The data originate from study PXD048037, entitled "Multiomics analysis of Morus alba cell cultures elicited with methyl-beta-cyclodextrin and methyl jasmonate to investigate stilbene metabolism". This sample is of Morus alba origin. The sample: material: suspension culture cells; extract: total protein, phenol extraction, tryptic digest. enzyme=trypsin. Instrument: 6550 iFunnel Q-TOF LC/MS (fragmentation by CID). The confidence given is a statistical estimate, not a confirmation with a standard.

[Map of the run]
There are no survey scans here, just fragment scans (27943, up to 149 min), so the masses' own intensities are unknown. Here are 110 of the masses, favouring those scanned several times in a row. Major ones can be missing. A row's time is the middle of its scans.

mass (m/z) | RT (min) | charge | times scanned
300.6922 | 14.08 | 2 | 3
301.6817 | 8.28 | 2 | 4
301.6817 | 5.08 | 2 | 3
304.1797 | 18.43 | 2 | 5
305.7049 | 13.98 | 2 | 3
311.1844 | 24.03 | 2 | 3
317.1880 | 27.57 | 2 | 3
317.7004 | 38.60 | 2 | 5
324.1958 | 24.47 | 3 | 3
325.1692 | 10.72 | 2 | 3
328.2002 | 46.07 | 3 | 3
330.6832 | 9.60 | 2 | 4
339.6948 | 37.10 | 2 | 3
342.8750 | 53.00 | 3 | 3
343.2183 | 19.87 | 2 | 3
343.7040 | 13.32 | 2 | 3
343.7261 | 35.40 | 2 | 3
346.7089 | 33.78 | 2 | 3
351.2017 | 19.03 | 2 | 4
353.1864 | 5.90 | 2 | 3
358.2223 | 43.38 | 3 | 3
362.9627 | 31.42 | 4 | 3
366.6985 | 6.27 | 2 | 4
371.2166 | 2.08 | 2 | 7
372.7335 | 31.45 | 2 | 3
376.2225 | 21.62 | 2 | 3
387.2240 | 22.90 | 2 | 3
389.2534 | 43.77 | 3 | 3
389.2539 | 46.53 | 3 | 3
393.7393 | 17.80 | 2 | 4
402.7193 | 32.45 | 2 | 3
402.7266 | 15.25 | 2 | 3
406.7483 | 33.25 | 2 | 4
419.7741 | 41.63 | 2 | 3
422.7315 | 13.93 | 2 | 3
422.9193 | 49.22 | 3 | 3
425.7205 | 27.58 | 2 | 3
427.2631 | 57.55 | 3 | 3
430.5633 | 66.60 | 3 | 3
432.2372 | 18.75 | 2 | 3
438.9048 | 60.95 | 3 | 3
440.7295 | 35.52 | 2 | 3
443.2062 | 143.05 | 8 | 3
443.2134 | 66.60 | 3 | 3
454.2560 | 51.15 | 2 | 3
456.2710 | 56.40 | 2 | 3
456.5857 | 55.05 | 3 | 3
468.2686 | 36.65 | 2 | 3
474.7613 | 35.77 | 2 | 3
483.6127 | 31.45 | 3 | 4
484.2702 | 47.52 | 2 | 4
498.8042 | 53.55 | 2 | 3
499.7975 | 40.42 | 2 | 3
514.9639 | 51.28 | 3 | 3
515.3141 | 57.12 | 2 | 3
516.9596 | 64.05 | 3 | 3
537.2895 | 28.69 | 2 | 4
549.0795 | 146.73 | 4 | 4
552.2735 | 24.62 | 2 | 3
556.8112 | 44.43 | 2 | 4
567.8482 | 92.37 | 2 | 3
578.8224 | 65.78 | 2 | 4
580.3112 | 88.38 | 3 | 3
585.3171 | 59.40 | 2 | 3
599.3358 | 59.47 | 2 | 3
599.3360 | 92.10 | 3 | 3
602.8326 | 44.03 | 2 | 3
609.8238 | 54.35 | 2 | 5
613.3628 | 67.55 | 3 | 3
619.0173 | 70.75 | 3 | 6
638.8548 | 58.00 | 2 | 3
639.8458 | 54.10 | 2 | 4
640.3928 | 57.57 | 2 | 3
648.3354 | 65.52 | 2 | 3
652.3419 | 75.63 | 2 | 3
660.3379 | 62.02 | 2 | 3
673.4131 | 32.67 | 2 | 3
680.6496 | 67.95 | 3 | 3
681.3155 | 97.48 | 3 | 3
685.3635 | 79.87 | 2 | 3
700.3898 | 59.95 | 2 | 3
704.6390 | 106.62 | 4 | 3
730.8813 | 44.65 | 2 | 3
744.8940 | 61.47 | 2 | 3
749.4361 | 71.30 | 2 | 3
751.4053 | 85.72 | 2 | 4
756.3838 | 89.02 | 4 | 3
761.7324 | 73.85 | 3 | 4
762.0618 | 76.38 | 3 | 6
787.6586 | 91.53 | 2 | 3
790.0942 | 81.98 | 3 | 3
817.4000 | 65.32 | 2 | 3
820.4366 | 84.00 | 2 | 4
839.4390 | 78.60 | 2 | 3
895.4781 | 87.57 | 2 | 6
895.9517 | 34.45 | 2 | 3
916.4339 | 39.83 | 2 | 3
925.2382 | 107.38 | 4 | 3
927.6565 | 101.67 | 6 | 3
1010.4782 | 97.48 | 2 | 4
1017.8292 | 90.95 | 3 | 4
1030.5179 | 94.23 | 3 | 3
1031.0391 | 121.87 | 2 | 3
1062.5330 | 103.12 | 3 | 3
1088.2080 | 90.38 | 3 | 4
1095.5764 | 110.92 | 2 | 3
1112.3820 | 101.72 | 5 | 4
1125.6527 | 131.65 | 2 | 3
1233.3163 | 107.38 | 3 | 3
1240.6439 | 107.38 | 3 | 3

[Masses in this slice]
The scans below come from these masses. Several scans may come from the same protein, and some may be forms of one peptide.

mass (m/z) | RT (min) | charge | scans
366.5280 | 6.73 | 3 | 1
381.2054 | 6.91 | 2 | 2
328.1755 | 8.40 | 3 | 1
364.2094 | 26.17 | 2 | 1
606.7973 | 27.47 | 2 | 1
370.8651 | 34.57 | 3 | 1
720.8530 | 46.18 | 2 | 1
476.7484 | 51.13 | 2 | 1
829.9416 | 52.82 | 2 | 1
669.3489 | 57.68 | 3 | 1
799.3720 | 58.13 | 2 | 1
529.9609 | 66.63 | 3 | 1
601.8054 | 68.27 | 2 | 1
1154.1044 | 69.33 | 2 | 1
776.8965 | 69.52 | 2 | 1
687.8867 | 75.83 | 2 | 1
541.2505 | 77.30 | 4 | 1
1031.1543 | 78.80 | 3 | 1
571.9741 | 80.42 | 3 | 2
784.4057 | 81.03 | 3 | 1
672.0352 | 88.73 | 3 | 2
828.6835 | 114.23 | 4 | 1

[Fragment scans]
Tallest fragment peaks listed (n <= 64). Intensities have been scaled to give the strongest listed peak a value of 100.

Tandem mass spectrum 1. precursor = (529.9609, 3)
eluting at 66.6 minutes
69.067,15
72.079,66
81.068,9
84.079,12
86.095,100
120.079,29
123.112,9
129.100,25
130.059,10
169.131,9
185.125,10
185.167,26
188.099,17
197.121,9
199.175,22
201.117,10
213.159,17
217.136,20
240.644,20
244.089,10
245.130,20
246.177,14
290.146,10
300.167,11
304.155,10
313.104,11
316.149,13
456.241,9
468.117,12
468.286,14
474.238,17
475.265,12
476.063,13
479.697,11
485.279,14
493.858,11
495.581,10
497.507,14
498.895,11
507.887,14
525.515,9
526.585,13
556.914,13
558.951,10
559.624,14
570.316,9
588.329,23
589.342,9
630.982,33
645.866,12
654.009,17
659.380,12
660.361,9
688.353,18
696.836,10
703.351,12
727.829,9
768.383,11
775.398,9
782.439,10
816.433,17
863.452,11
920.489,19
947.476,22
Identified fragments: 246.18 y2 +VK, 588.33 y6, 659.38 y7 +A, 863.45 y9 +GF, 920.49 y10 +G, 688.35 y14^2, 213.16 b2 +VI, 782.44 b8, 129.10 y1-H2O, 570.32 y6-H2O, 185.17 a2, 244.09 ADG internal, 456.24 LDQV internal, 72.08 Imm-V, 84.08 Imm-K-NH3, 86.10 Imm-L/I, 120.08 Imm-F
Top candidate: VILDQVGGFADGVAVK
Match confidence: probable, 90%
From: Threonine dehydratase (L484_022629, W9RGL2, Morus notabilis)

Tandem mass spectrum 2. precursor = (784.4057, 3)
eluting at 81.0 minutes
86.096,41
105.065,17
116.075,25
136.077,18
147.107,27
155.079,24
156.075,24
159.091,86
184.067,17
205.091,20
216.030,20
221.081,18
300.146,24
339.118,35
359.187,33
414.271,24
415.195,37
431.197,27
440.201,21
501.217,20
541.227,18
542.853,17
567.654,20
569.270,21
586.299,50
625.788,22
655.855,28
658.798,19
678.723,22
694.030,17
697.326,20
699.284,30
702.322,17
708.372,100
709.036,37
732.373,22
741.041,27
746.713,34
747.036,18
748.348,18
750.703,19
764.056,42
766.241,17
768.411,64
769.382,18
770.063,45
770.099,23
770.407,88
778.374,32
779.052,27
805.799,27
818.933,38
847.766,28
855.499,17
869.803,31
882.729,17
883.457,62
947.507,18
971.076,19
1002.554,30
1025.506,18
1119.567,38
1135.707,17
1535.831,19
Identified fragments: 855.50 y8, 1002.55 y9 +F, 1535.83 y14, 768.41 y14^2, 818.93 y15^2 +T, 883.46 y16^2 +E, 708.37 y18^3 +WK(carb), 1119.57 y19^2 +D, 746.71 y19^3, 415.20 b3 +IDW, 586.30 b4 +K(carb), 625.79 b10^2, 569.27 b4-NH3, 697.33 b5-H2O, 86.10 Imm-L/I, 159.09 Imm-W
Top candidate: IDWK(carb)ETPEAHVFKADVPGLR
Match confidence: uncertain, 40%
Other candidates: other [uncertain, 60%]
From: SHSP domain-containing protein (L484_006034, W9QP55, Morus notabilis), if the peptide is right

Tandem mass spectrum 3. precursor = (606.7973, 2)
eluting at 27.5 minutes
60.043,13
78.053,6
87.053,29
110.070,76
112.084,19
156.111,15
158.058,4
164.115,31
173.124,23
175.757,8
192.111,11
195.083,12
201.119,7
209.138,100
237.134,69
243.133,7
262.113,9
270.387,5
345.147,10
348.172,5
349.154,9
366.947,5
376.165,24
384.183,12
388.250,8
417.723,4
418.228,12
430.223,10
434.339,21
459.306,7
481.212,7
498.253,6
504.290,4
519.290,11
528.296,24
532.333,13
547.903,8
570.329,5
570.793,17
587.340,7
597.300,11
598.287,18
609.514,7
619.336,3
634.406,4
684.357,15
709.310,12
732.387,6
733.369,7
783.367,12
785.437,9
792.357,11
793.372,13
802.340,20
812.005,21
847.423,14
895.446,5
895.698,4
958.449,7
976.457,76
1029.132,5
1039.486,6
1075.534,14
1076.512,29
Identified fragments: 732.39 y6, 847.42 y7 +D, 976.46 y8 +E, 1075.53 y9 +V, 237.13 b2 +HV, 481.21 b4 +ED, 709.31 b6 +LD, 958.45 y8-H2O, 348.17 b3-H2O, 792.36 b7-H2O, 209.14 a2, 598.29 parent-NH3^2, 110.07 Imm-H
Top candidate: HVEDLDTIDR
Match confidence: secure, 99%
From: NADH dehydrogenase [ubiquinone] 1 beta subcomplex subunit 9 (L484_004478, W9R9D4, Morus notabilis)

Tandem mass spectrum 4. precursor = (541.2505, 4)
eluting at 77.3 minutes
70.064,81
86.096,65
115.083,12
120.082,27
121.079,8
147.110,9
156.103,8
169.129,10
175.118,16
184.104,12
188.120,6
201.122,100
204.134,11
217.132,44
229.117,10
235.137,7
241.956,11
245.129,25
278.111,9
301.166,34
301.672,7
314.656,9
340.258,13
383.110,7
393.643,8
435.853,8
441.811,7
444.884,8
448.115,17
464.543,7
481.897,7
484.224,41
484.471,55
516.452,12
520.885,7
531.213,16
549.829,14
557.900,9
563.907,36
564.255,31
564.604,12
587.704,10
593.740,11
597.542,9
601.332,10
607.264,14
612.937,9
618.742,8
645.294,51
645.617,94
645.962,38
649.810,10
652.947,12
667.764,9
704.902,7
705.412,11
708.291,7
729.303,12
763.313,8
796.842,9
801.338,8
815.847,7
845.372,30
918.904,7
Identified fragments: -
Top candidate: unidentified

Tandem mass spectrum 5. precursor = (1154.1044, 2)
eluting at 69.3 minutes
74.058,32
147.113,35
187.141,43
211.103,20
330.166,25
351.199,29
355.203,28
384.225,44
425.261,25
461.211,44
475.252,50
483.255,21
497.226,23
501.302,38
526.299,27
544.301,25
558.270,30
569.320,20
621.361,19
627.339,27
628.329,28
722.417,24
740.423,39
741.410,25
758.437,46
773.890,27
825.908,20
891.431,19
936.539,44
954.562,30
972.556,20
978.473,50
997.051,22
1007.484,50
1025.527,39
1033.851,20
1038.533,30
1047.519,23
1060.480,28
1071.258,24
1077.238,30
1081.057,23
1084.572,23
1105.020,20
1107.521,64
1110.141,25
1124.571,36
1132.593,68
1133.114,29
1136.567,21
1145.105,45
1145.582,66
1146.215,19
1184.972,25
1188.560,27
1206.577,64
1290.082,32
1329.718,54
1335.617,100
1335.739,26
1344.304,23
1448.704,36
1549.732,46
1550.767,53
Identified fragments: 147.11 y1 +K, 475.25 y4 +DNV, 891.43 y8, 978.47 y9 +S, 1107.52 y10 +E, 1206.58 y11 +V, 1335.62 y12 +E, 1448.70 y13 +L, 1549.73 y14 +T, 1025.53 y19^2, 544.30 b5, 758.44 b7 +TI, 972.56 b9 +TL, 1329.72 b12 +EVE, 1081.06 b20^2, 1188.56 y11-H2O, 526.30 b5-H2O, 627.34 b6-H2O, 628.33 b6-NH3, 740.42 b7-H2O, 741.41 b7-NH3, 954.56 b9-H2O, 1084.57 b10-NH3, 1145.11 parent-H2O^2, 1145.58 parent-NH3^2, 330.17 DTI internal
Top candidate: (carb)-TLTGKTITLEVESSDTIDNVK
Match confidence: favoured, 65%
Other candidates: TLTGK(carb)TITLEVESSDTIDNVK [outside chance, 25%]
The fragments leave the site open.
From: Ubiquitin-40S ribosomal protein S27a (L484_024415, W9SLL1, Morus notabilis)

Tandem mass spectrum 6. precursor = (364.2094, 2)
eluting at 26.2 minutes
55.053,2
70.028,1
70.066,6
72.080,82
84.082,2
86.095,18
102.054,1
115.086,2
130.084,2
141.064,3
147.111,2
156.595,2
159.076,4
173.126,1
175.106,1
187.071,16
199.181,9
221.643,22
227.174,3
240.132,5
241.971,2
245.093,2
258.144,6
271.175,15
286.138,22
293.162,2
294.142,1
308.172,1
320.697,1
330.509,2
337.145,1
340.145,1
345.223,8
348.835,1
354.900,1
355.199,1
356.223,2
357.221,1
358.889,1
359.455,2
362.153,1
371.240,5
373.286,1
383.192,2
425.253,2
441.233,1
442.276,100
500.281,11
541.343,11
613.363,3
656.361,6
Identified fragments: 345.22 y3 +GLR, 442.28 y4 +P, 221.64 y4^2, 541.34 y5 +V, 271.18 y5^2, 656.36 y6 +D, 187.07 b2 +AD, 286.14 b3 +V, 383.19 b4 +P, 425.25 y4-NH3, 159.08 a2, 258.14 a3, 355.20 parent-H2O^2, 70.07 Imm-P, 72.08 Imm-V, 86.10 Imm-L/I
Top candidate: ADVPGLR
Match confidence: probable, 85%
Other candidates: other [outside chance, 15%]
From: SHSP domain-containing protein (L484_006034, W9QP55, Morus notabilis)

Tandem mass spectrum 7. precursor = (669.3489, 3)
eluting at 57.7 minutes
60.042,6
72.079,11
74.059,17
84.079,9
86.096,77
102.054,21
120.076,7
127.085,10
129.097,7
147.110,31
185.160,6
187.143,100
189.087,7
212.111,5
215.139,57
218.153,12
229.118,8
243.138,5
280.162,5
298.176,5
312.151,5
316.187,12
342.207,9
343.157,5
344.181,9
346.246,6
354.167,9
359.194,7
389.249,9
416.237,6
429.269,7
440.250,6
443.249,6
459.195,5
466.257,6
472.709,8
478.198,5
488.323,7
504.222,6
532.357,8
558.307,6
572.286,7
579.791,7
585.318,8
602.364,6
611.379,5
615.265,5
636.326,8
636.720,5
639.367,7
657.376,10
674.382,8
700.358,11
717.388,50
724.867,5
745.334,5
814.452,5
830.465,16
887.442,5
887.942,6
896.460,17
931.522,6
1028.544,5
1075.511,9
Identified fragments: 147.11 y1 +K, 74.06 y1^2, 218.15 y2 +A, 389.25 y3 +K(carb), 488.32 y4 +V, 602.36 y5 +N, 717.39 y6 +D, 359.19 y6^2, 830.47 y7 +I, 931.52 y8 +T, 466.26 y8^2, 724.87 y13^2, 896.46 y16^2 +TLE, 215.14 b2 +TI, 316.19 b3 +T, 429.27 b4 +L, 558.31 b5 +E, 657.38 b6 +V, 1075.51 b10, 700.36 y6-NH3, 1028.54 y9-H2O, 887.44 y16-H2O^2, 887.94 y16-NH3^2, 298.18 b3-H2O, 639.37 b6-H2O, 187.14 a2, 229.12 EV internal, 343.16 IDN internal, 344.18 TLE internal, 443.25 TLEV internal, 72.08 Imm-V, 84.08 Imm-K-NH3, 86.10 Imm-L/I, 102.05 Imm-E
Top candidate: TITLEVESSDTIDNVK(carb)AK
Match confidence: probable, 90%
From: Ubiquitin-40S ribosomal protein S27a (L484_024415, W9SLL1, Morus notabilis)

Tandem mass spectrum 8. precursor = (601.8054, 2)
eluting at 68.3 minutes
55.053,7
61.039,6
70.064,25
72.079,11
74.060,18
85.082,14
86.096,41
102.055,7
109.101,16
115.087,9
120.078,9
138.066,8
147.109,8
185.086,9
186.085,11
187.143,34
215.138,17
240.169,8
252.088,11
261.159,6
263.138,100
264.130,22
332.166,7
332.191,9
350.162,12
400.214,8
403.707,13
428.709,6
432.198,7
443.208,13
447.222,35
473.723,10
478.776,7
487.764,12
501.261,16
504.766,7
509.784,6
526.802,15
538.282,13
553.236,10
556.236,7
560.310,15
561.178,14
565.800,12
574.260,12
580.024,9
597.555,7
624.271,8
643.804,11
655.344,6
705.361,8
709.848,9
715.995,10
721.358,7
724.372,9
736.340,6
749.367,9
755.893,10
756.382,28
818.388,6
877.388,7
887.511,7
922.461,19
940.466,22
Identified fragments: 263.14 y2 +PF, 447.22 y4 +PS, 560.31 y5 +L, 215.14 b2 +TL, 400.21 b4 +AN, 756.38 b7 +ENL, 940.47 b9 +PS, 332.17 y3-H2O, 922.46 b9-H2O, 74.06 a1, 187.14 a2, 186.09 AN internal, 70.06 Imm-P, 86.10 Imm-L/I, 102.06 Imm-E, 120.08 Imm-F
Top candidate: TLANENLPSPF
Match confidence: secure, 99%
From: Peroxidase (L484_018475, W9SE23, Morus notabilis)

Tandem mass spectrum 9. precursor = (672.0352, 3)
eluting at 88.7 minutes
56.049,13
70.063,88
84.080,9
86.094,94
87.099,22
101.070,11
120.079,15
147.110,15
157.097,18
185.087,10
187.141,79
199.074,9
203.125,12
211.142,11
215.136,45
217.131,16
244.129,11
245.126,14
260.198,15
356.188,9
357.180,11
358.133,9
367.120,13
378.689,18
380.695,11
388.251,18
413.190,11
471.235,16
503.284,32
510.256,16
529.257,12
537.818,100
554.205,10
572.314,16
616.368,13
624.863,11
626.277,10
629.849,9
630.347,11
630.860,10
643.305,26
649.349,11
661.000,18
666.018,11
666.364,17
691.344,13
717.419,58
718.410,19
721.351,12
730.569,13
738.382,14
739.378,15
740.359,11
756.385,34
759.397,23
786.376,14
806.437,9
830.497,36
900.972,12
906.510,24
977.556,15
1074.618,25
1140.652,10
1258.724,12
Relative to scan 8, this peptide measures about 811.49 Da heavier. Shared peaks include that scan's b2 and b7. Moved by the same mass: that scan's y2 to 1074.62 (y9 here), y4 to 1258.72 (y11 here).
Identified fragments: 147.11 y1 +K, 260.20 y2 +L, 388.25 y3 +Q, 503.28 y4 +D, 616.37 y5 +L, 717.42 y6 +T, 830.50 y7 +L, 977.56 y8 +F, 1074.62 y9 +P, 537.82 y9^2, 1258.72 y11 +PS, 629.85 y11^2, 215.14 b2 +TL, 529.26 b5 +ANE, 643.31 b6 +N, 756.39 b7 +L, 572.31 y10-H2O^2, 626.28 b6-NH3, 738.38 b7-H2O, 187.14 a2, 666.02 parent-H2O^3, 666.36 parent-NH3^3, 211.14 LP internal, 217.13 PF-CO internal, 245.13 PF internal, 358.13 NEN internal, 70.06 Imm-P, 84.08 Imm-K-NH3, 86.09 Imm-L/I, 101.07 Imm-Q, 120.08 Imm-F, 87.10 Imm-L/I+i, 630.35 y11^2+i
Top candidate: TLANENLPSPFLTLDQLK
Match confidence: secure, 99%
From: Peroxidase (L484_018475, W9SE23, Morus notabilis)

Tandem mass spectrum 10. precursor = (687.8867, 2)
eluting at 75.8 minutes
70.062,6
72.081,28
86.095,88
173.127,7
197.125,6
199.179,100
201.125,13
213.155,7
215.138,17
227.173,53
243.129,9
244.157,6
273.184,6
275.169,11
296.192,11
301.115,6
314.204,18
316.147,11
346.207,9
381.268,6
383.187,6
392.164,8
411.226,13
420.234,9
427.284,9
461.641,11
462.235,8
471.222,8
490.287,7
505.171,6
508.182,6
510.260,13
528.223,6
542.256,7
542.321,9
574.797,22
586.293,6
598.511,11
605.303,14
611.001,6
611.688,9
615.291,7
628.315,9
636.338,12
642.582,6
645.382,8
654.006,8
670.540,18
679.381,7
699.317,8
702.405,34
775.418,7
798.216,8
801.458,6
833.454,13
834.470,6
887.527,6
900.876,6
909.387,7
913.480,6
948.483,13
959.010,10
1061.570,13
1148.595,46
Identified fragments: 275.17 y3 +GAK, 346.21 y4 +A, 645.38 y7 +SLV, 702.41 y8 +G, 833.45 y9 +M, 948.48 y10 +D, 1061.57 y11 +L, 1148.60 y12 +S, 574.80 y12^2, 227.17 b2 +LI, 314.20 b3 +S, 427.28 b4 +L, 542.32 b5 +D, 201.13 y2-NH3, 296.19 b3-H2O, 199.18 a2, 679.38 parent-NH3^2, 316.15 SLD internal, 72.08 Imm-V, 86.10 Imm-L/I
Top candidate: LISLDMGSLVAGAK
Match confidence: secure, 99%
From: Chaperone protein (L484_013650, W9QX74, Morus notabilis)

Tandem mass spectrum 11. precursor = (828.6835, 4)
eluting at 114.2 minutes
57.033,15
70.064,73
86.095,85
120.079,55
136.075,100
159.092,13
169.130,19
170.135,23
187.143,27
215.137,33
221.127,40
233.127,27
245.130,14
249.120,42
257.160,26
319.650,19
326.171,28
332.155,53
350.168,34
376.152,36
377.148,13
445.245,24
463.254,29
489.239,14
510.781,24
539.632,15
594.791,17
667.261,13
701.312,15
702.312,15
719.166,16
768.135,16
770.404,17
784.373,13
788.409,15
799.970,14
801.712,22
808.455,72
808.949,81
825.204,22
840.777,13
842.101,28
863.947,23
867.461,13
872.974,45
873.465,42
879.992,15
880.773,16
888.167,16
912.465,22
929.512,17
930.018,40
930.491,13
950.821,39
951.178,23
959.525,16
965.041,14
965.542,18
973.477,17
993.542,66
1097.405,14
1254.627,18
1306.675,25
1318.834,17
Identified fragments: 1306.68 y11, 808.46 y14^2 +PVI, 872.97 y15^2 +E, 929.51 y16^2 +L, 965.04 y17^2 +A, 993.54 y18^2 +G, 842.10 y22^3, 249.12 b2 +TF, 350.17 b3 +T, 463.25 b4 +L, 788.41 b7 +PDL, 257.16 y2-H2O, 332.16 b3-H2O, 445.25 b4-H2O, 770.40 b7-H2O, 867.46 b8-H2O, 221.13 a2, 187.14 TL-CO internal, 215.14 TL internal, 245.13 IM internal, 326.17 LPD internal, 376.15 PYD internal, 701.31 PDLPYD internal, 70.06 Imm-P, 86.10 Imm-L/I, 120.08 Imm-F, 136.08 Imm-Y, 965.54 y17^2+i
Top candidate: TFTLPDLPYDYGALEPVISAEIMLLHHQK
Match confidence: probable, 90%
From: Superoxide dismutase (L484_010676, W9RZP5, Morus notabilis)

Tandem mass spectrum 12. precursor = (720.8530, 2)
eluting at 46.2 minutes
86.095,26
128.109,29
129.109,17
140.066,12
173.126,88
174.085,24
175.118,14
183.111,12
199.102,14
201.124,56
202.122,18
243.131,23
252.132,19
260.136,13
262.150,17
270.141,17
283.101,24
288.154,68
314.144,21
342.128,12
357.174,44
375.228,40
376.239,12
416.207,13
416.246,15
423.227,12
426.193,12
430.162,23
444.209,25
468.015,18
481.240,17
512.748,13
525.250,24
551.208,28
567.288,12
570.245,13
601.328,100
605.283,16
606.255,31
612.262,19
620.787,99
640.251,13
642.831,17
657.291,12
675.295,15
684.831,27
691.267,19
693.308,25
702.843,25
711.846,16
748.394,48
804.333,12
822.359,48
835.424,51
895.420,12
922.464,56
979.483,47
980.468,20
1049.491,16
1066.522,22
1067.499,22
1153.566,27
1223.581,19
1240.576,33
Identified fragments: 175.12 y1 +R, 262.15 y2 +S, 375.23 y3 +L, 601.33 y5 +PE, 748.39 y6 +F, 835.42 y7 +S, 922.46 y8 +S, 979.48 y9 +G, 1066.52 y10 +S, 1153.57 y11 +S, 1240.58 y12 +S, 620.79 y12^2, 201.12 b2 +SL, 288.15 b3 +S, 693.31 b8, 481.24 y9-H2O^2, 1049.49 y10-NH3, 525.25 y10-NH3^2, 183.11 b2-H2O, 270.14 b3-H2O, 357.17 b4-H2O, 444.21 b5-H2O, 675.30 b8-H2O, 822.36 b9-H2O, 173.13 a2, 711.85 parent-H2O^2, 243.13 EL internal, 86.10 Imm-L/I
Top candidate: SLSSSGSSFPELSR
Match confidence: secure, 99%
From: SHSP domain-containing protein (L484_006034, W9QP55, Morus notabilis)

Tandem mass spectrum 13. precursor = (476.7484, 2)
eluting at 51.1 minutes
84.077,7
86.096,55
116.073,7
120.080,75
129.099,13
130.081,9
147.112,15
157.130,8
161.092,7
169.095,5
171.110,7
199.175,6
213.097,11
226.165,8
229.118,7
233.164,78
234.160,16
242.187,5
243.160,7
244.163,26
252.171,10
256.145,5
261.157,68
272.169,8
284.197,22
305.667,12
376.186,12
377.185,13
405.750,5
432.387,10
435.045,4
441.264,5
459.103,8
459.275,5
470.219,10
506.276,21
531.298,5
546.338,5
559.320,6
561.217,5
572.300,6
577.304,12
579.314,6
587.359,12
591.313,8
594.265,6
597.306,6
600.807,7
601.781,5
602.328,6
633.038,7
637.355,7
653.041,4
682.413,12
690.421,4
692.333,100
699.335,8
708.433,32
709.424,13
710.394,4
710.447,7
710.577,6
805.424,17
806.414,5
Identified fragments: 272.17 y2 +PR, 506.28 y4 +FS, 577.30 y5 +A, 692.33 y6 +D, 805.42 y7 +L, 261.16 b2 +FL, 376.19 b3 +D, 233.16 a2, 229.12 LD internal, 86.10 Imm-L/I, 120.08 Imm-F
Top candidate: FLDAFSPR
Match confidence: secure, 99%
From: Threonine dehydratase (L484_022629, W9RGL2, Morus notabilis)

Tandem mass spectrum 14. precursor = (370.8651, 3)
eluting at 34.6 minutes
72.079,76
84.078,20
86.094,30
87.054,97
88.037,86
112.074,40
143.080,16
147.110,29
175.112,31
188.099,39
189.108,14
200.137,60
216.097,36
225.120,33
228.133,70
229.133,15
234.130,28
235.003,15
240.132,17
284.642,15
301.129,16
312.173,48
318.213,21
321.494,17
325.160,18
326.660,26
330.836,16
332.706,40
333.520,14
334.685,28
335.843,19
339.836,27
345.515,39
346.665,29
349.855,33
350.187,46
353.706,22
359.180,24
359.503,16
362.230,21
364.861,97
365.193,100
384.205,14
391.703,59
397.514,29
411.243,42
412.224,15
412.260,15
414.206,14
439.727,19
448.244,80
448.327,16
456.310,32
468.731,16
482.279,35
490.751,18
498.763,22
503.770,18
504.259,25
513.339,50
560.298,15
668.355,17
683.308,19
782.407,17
Identified fragments: 312.17 y2 +HR, 411.24 y3 +V, 482.28 y4 +A, 668.36 y5 +W, 334.69 y5^2, 782.41 y6 +N, 391.70 y6^2, 448.24 y7^2 +L, 498.76 y8^2 +T, 216.10 b2 +NT, 468.73 b8^2, 439.73 y7-NH3^2, 683.31 b6-NH3, 87.05 a1, 188.10 a2, 364.86 parent-H2O^3, 365.19 parent-NH3^3, 200.14 LN-CO internal, 228.13 LN internal, 301.13 NW internal, 72.08 Imm-V, 86.09 Imm-L/I
Top candidate: NTLNWAVHR
Match confidence: secure, 99%
From: NADH dehydrogenase [ubiquinone] 1 beta subcomplex subunit 9 (L484_004478, W9R9D4, Morus notabilis)

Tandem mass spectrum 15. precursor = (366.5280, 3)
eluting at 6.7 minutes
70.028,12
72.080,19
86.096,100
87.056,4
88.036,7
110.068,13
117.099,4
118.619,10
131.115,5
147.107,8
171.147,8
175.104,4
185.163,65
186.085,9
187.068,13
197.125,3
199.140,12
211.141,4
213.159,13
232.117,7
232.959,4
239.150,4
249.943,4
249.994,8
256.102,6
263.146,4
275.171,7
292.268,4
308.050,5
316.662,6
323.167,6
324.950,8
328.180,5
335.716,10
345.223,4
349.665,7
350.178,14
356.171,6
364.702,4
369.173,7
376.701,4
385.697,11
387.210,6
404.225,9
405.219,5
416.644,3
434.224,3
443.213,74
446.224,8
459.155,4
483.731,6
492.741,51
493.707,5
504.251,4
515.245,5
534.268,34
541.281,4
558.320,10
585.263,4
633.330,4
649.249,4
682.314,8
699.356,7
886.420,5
Identified fragments: 404.23 y3 +TQR, 541.28 y4 +H, 699.36 y6 +SA, 350.18 y6^2, 385.70 y7^2 +A, 443.21 y8^2 +D, 492.74 y9^2 +V, 213.16 b2 +IV, 328.18 b3 +D, 682.31 y6-NH3, 185.16 a2, 72.08 Imm-V, 86.10 Imm-L/I
Top candidate: IVDASAHTQR
Match confidence: secure, 99%
From: Putative ADP-ribosylation factor GTPase-activating protein AGD14 (L484_020842, W9QP13, Morus notabilis)

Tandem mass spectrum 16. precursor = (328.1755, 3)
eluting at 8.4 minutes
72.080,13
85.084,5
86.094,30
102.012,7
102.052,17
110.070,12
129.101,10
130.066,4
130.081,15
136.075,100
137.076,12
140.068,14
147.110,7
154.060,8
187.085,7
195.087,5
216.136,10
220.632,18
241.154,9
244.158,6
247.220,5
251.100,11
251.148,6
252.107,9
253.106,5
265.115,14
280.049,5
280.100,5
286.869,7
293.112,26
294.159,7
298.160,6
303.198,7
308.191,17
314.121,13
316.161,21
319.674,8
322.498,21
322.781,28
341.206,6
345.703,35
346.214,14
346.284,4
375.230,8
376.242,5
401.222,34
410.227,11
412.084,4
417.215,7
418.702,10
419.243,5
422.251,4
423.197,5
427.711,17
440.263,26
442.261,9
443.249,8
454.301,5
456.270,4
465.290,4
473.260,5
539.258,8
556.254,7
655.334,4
Identified fragments: 147.11 y1 +K, 303.20 y3 +GV, 440.26 y4 +H, 220.63 y4^2, 345.70 y6^2 +LH, 410.23 y7^2 +E, 293.11 b2 +YE, 418.70 b7^2, 129.10 y1-H2O, 422.25 y4-H2O, 401.22 y7-H2O^2, 265.12 a2, 322.50 parent-NH3^3, 195.09 HG internal, 251.15 LH internal, 72.08 Imm-V, 86.09 Imm-L/I, 110.07 Imm-H, 136.08 Imm-Y
Top candidate: YELHHGVK
Match confidence: probable, 95%
From: Chaperone protein (L484_013650, W9QX74, Morus notabilis)

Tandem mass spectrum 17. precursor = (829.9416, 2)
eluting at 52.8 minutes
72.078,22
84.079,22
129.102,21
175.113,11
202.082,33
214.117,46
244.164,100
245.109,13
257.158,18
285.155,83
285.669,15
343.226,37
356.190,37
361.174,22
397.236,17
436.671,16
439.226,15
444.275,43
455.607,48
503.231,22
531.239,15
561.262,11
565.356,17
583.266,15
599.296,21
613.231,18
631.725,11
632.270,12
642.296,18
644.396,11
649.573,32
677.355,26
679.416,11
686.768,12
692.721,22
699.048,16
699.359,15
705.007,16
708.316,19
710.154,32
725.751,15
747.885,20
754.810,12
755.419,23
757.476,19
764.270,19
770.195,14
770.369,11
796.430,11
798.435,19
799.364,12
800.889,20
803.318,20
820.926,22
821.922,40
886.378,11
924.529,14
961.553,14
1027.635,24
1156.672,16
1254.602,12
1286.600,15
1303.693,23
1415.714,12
Identified fragments: 244.16 y2 +PK, 444.28 y4 +TV, 644.40 y6 +TV, 757.48 y7 +L, 1027.64 y10 +NGV, 1156.67 y11 +E, 503.23 b5, 632.27 b6 +E, 1415.71 b14, 129.10 y1-H2O, 820.93 parent-H2O^2
Top candidate: (carb)-VSAAMENGVLTVTVPK
Match confidence: outside chance, 35%
Other candidates: other [favoured, 65%]
From: SHSP domain-containing protein (L484_006034, W9QP55, Morus notabilis), if the peptide is right

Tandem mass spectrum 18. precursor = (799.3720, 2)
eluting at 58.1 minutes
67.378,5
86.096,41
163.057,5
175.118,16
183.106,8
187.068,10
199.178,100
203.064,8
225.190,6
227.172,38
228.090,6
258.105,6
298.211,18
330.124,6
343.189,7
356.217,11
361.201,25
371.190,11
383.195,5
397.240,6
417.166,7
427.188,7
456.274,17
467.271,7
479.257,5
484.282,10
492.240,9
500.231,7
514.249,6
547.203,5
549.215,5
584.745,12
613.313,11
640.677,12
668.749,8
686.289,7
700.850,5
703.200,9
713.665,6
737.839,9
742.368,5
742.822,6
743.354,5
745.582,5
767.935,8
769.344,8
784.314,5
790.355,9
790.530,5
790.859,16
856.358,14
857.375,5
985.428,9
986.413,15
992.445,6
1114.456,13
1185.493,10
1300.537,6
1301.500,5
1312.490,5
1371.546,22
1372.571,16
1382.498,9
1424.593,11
Identified fragments: 175.12 y1 +R, 361.20 y2 +W, 492.24 y3 +M, 769.34 y5 +YN, 985.43 y7 +ES, 1114.46 y8 +E, 1185.49 y9 +A, 1300.54 y10 +D, 1371.55 y11 +A, 686.29 y11^2, 742.82 y12^2 +I, 227.17 b2 +LI, 298.21 b3 +A, 484.28 b5 +DA, 613.31 b6 +E, 742.37 b7 +E, 992.45 b9 +SY, 343.19 y2-H2O, 549.22 y8-NH3^2, 584.75 y9-NH3^2, 199.18 a2, 790.36 parent-H2O^2, 790.86 parent-NH3^2, 258.11 ADA internal, 371.19 IADA internal, 86.10 Imm-L/I
Top candidate: LIADAEESYNMWR
Match confidence: secure, 99%
From: NADH dehydrogenase [ubiquinone] 1 beta subcomplex subunit 9 (L484_004478, W9R9D4, Morus notabilis)

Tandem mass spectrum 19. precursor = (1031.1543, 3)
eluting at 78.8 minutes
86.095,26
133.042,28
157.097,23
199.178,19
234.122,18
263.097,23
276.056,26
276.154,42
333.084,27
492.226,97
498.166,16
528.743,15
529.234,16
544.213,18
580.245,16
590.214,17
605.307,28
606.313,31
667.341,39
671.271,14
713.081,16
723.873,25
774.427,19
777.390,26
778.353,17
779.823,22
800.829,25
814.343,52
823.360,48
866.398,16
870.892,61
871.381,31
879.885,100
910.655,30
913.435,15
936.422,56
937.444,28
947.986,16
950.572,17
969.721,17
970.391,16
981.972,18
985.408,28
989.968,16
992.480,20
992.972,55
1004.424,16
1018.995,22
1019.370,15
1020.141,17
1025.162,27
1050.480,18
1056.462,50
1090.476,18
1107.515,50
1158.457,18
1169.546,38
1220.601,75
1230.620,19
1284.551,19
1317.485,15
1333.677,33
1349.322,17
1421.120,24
Identified fragments: 276.15 y2 +EK, 492.23 y4 +ES, 605.31 y5 +I, 777.39 y7 +AT, 992.48 y9 +NT, 1107.52 y10 +D, 1220.60 y11 +L, 1333.68 y12 +L, 667.34 y12^2, 723.87 y13^2 +L, 1421.12 y25^2, 1056.46 b8, 528.74 b8^2, 1169.55 b9 +I, 779.82 b13^2, 879.89 b15^2 +SL, 936.42 b16^2 +L, 992.97 b17^2 +L, 1050.48 b18^2 +D, 1090.48 y10-NH3, 814.34 b14-H2O^2, 870.89 b15-H2O^2, 1025.16 parent-H2O^3, 333.08 GC(cam)D internal, 86.10 Imm-L/I, 133.04 Imm-C(cam)
Top candidate: LHFHDC(cam)FVIGC(cam)DGSLLLDNTATIESEK
Match confidence: probable, 90%
From: Peroxidase (L484_018475, W9SE23, Morus notabilis)

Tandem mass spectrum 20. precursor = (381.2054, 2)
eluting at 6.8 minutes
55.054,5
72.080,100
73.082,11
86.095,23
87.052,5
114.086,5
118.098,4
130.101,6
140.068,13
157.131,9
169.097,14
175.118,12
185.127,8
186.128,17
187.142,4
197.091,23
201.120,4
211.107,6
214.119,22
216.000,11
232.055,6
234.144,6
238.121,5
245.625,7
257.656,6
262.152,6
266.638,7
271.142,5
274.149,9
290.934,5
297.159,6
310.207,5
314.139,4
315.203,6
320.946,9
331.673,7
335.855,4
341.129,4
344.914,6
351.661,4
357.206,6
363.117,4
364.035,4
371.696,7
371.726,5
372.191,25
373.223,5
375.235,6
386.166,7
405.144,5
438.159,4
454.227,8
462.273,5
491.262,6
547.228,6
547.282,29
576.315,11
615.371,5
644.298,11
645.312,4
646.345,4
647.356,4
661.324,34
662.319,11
Identified fragments: 175.12 y1 +R, 262.15 y2 +S, 375.24 y3 +I, 547.28 y5 +GD, 274.15 y5^2, 661.32 y6 +N, 214.12 b2 +VN, 271.14 b3 +G, 386.17 b4 +D, 644.30 y6-NH3, 197.09 b2-NH3, 371.70 parent-H2O^2, 372.19 parent-NH3^2, 72.08 Imm-V, 86.10 Imm-L/I, 73.08 Imm-V+i
Top candidate: VNGDISR isolated at M+1
Match confidence: secure, 98%
From: Peroxidase (L484_018475, W9SE23, Morus notabilis)

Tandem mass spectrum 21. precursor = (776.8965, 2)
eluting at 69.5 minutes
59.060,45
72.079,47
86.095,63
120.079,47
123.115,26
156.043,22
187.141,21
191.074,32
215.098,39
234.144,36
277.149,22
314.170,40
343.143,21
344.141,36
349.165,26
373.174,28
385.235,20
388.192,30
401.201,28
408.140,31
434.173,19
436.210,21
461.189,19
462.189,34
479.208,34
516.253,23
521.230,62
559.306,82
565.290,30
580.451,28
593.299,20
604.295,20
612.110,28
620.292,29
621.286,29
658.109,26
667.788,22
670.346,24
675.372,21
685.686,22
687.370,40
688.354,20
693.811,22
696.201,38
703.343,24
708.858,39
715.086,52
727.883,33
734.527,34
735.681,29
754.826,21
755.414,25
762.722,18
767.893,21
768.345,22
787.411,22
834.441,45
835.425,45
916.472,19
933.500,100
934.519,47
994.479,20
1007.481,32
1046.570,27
Identified fragments: 234.14 y2 +SK, 349.17 y3 +D, 559.31 y5 +PL, 687.37 y6 +Q, 834.44 y7 +F, 933.50 y8 +V, 1046.57 y9 +I, 344.14 b3 +VDE, 620.29 b5 +YI, 994.48 b8 +VFQ, 670.35 y6-NH3, 916.47 y8-NH3, 767.89 parent-H2O^2, 408.14 DEY internal, 72.08 Imm-V, 86.10 Imm-L/I, 120.08 Imm-F
Top candidate: VDEYIVFQPLDSK
Match confidence: secure, 99%
From: Chaperone protein (L484_013650, W9QX74, Morus notabilis)

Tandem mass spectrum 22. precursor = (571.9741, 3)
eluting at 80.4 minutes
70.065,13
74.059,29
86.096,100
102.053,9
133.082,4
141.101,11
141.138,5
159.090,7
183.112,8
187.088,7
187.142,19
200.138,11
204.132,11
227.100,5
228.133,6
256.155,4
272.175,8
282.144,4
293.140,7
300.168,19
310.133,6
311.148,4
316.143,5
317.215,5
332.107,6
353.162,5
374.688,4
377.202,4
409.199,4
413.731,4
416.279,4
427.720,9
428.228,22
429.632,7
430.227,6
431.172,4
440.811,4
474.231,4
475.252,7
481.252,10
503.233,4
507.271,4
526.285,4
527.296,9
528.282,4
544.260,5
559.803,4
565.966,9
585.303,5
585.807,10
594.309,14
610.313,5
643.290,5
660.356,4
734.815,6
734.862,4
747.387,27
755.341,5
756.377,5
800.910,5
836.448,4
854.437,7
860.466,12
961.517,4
Identified fragments: 74.06 y1^2 +K, 204.13 y2 +G, 317.22 y3 +L, 416.28 y4 +V, 660.36 y6 +DE, 747.39 y7 +S, 860.47 y8 +L, 961.52 y9 +T, 594.31 y11^2 +PE, 800.91 y14^2 +WQV, 300.17 b2 +LW, 428.23 b3 +Q, 527.30 b4 +V, 854.44 b7 +PET, 585.30 y11-H2O^2, 272.18 a2, 565.97 parent-H2O^3, 200.14 QV-CO internal, 227.10 PE internal, 228.13 QV internal, 332.11 SDE internal, 431.17 SDEV internal, 643.29 PETLSD internal, 70.07 Imm-P, 86.10 Imm-L/I, 102.05 Imm-E, 159.09 Imm-W
Top candidate: LWQVPETLSDEVLGK
Match confidence: favoured, 75%
Other candidates: other [outside chance, 25%]

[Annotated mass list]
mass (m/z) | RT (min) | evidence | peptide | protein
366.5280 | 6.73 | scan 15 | IVDASAHTQR | Putative ADP-ribosylation factor GTPase-activating protein AGD14 (W9QP13)
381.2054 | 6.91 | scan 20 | VNGDISR isolated at M+1 | Peroxidase (W9SE23)
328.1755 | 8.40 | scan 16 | YELHHGVK | Chaperone protein (W9QX74)
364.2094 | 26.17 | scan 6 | ADVPGLR | SHSP domain-containing protein (W9QP55)
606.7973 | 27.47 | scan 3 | HVEDLDTIDR | NADH dehydrogenase [ubiquinone] 1 beta subcomplex subunit 9 (W9R9D4)
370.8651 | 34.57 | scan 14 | NTLNWAVHR | NADH dehydrogenase [ubiquinone] 1 beta subcomplex subunit 9 (W9R9D4)
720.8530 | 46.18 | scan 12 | SLSSSGSSFPELSR | SHSP domain-containing protein (W9QP55)
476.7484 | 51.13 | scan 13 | FLDAFSPR | Threonine dehydratase (W9RGL2)
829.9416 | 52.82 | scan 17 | (carb)-VSAAMENGVLTVTVPK (only a guess) | SHSP domain-containing protein (W9QP55), if the peptide is right
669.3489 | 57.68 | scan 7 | TITLEVESSDTIDNVK(carb)AK | Ubiquitin-40S ribosomal protein S27a (W9SLL1)
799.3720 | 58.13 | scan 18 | LIADAEESYNMWR | NADH dehydrogenase [ubiquinone] 1 beta subcomplex subunit 9 (W9R9D4)
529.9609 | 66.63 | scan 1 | VILDQVGGFADGVAVK | Threonine dehydratase (W9RGL2)
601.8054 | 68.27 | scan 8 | TLANENLPSPF | Peroxidase (W9SE23)
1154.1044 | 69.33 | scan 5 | (carb)-TLTGKTITLEVESSDTIDNVK (site uncertain) | Ubiquitin-40S ribosomal protein S27a (W9SLL1)
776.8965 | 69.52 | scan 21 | VDEYIVFQPLDSK | Chaperone protein (W9QX74)
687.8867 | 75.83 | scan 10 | LISLDMGSLVAGAK | Chaperone protein (W9QX74)
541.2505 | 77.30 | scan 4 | unknown | -
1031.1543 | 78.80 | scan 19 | LHFHDC(cam)FVIGC(cam)DGSLLLDNTATIESEK | Peroxidase (W9SE23)
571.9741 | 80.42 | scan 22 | LWQVPETLSDEVLGK (uncertain) | -
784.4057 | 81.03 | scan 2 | IDWK(carb)ETPEAHVFKADVPGLR (only a guess) | SHSP domain-containing protein (W9QP55), if the peptide is right
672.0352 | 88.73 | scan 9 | TLANENLPSPFLTLDQLK | Peroxidase (W9SE23)
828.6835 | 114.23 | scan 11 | TFTLPDLPYDYGALEPVISAEIMLLHHQK | Superoxide dismutase (W9RZP5)

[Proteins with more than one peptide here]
- Scans 1 and 13: 2 peptides of Threonine dehydratase (L484_022629, W9RGL2, Morus notabilis). These scans cover residues 328-343 and 546-553 of its 610 residues.
- Scans 3, 14 and 18: 3 peptides of NADH dehydrogenase [ubiquinone] 1 beta subcomplex subunit 9 (L484_004478, W9R9D4, Morus notabilis). These scans cover residues 30-38 and 57-79 of its 117 residues.
- Scans 5 and 7: 2 peptides of Ubiquitin-40S ribosomal protein S27a (L484_024415, W9SLL1, Morus notabilis). These scans cover residues 7-29 of its 149 residues.
- Scans 6 and 12: 2 peptides of SHSP domain-containing protein (L484_006034, W9QP55, Morus notabilis). These scans cover residues 35-48 and 71-77 of its 164 residues. Scans 2 and 17 may belong here too.
- Scans 8, 9, 19 and 20: 4 peptides of Peroxidase (L484_018475, W9SE23, Morus notabilis). These scans cover residues 60-86, 153-170 and 323-329 of its 339 residues.
- Scans 10, 16 and 21: 3 peptides of Chaperone protein (L484_013650, W9QX74, Morus notabilis). These scans cover residues 333-346, 453-460 and 863-875 of its 985 residues.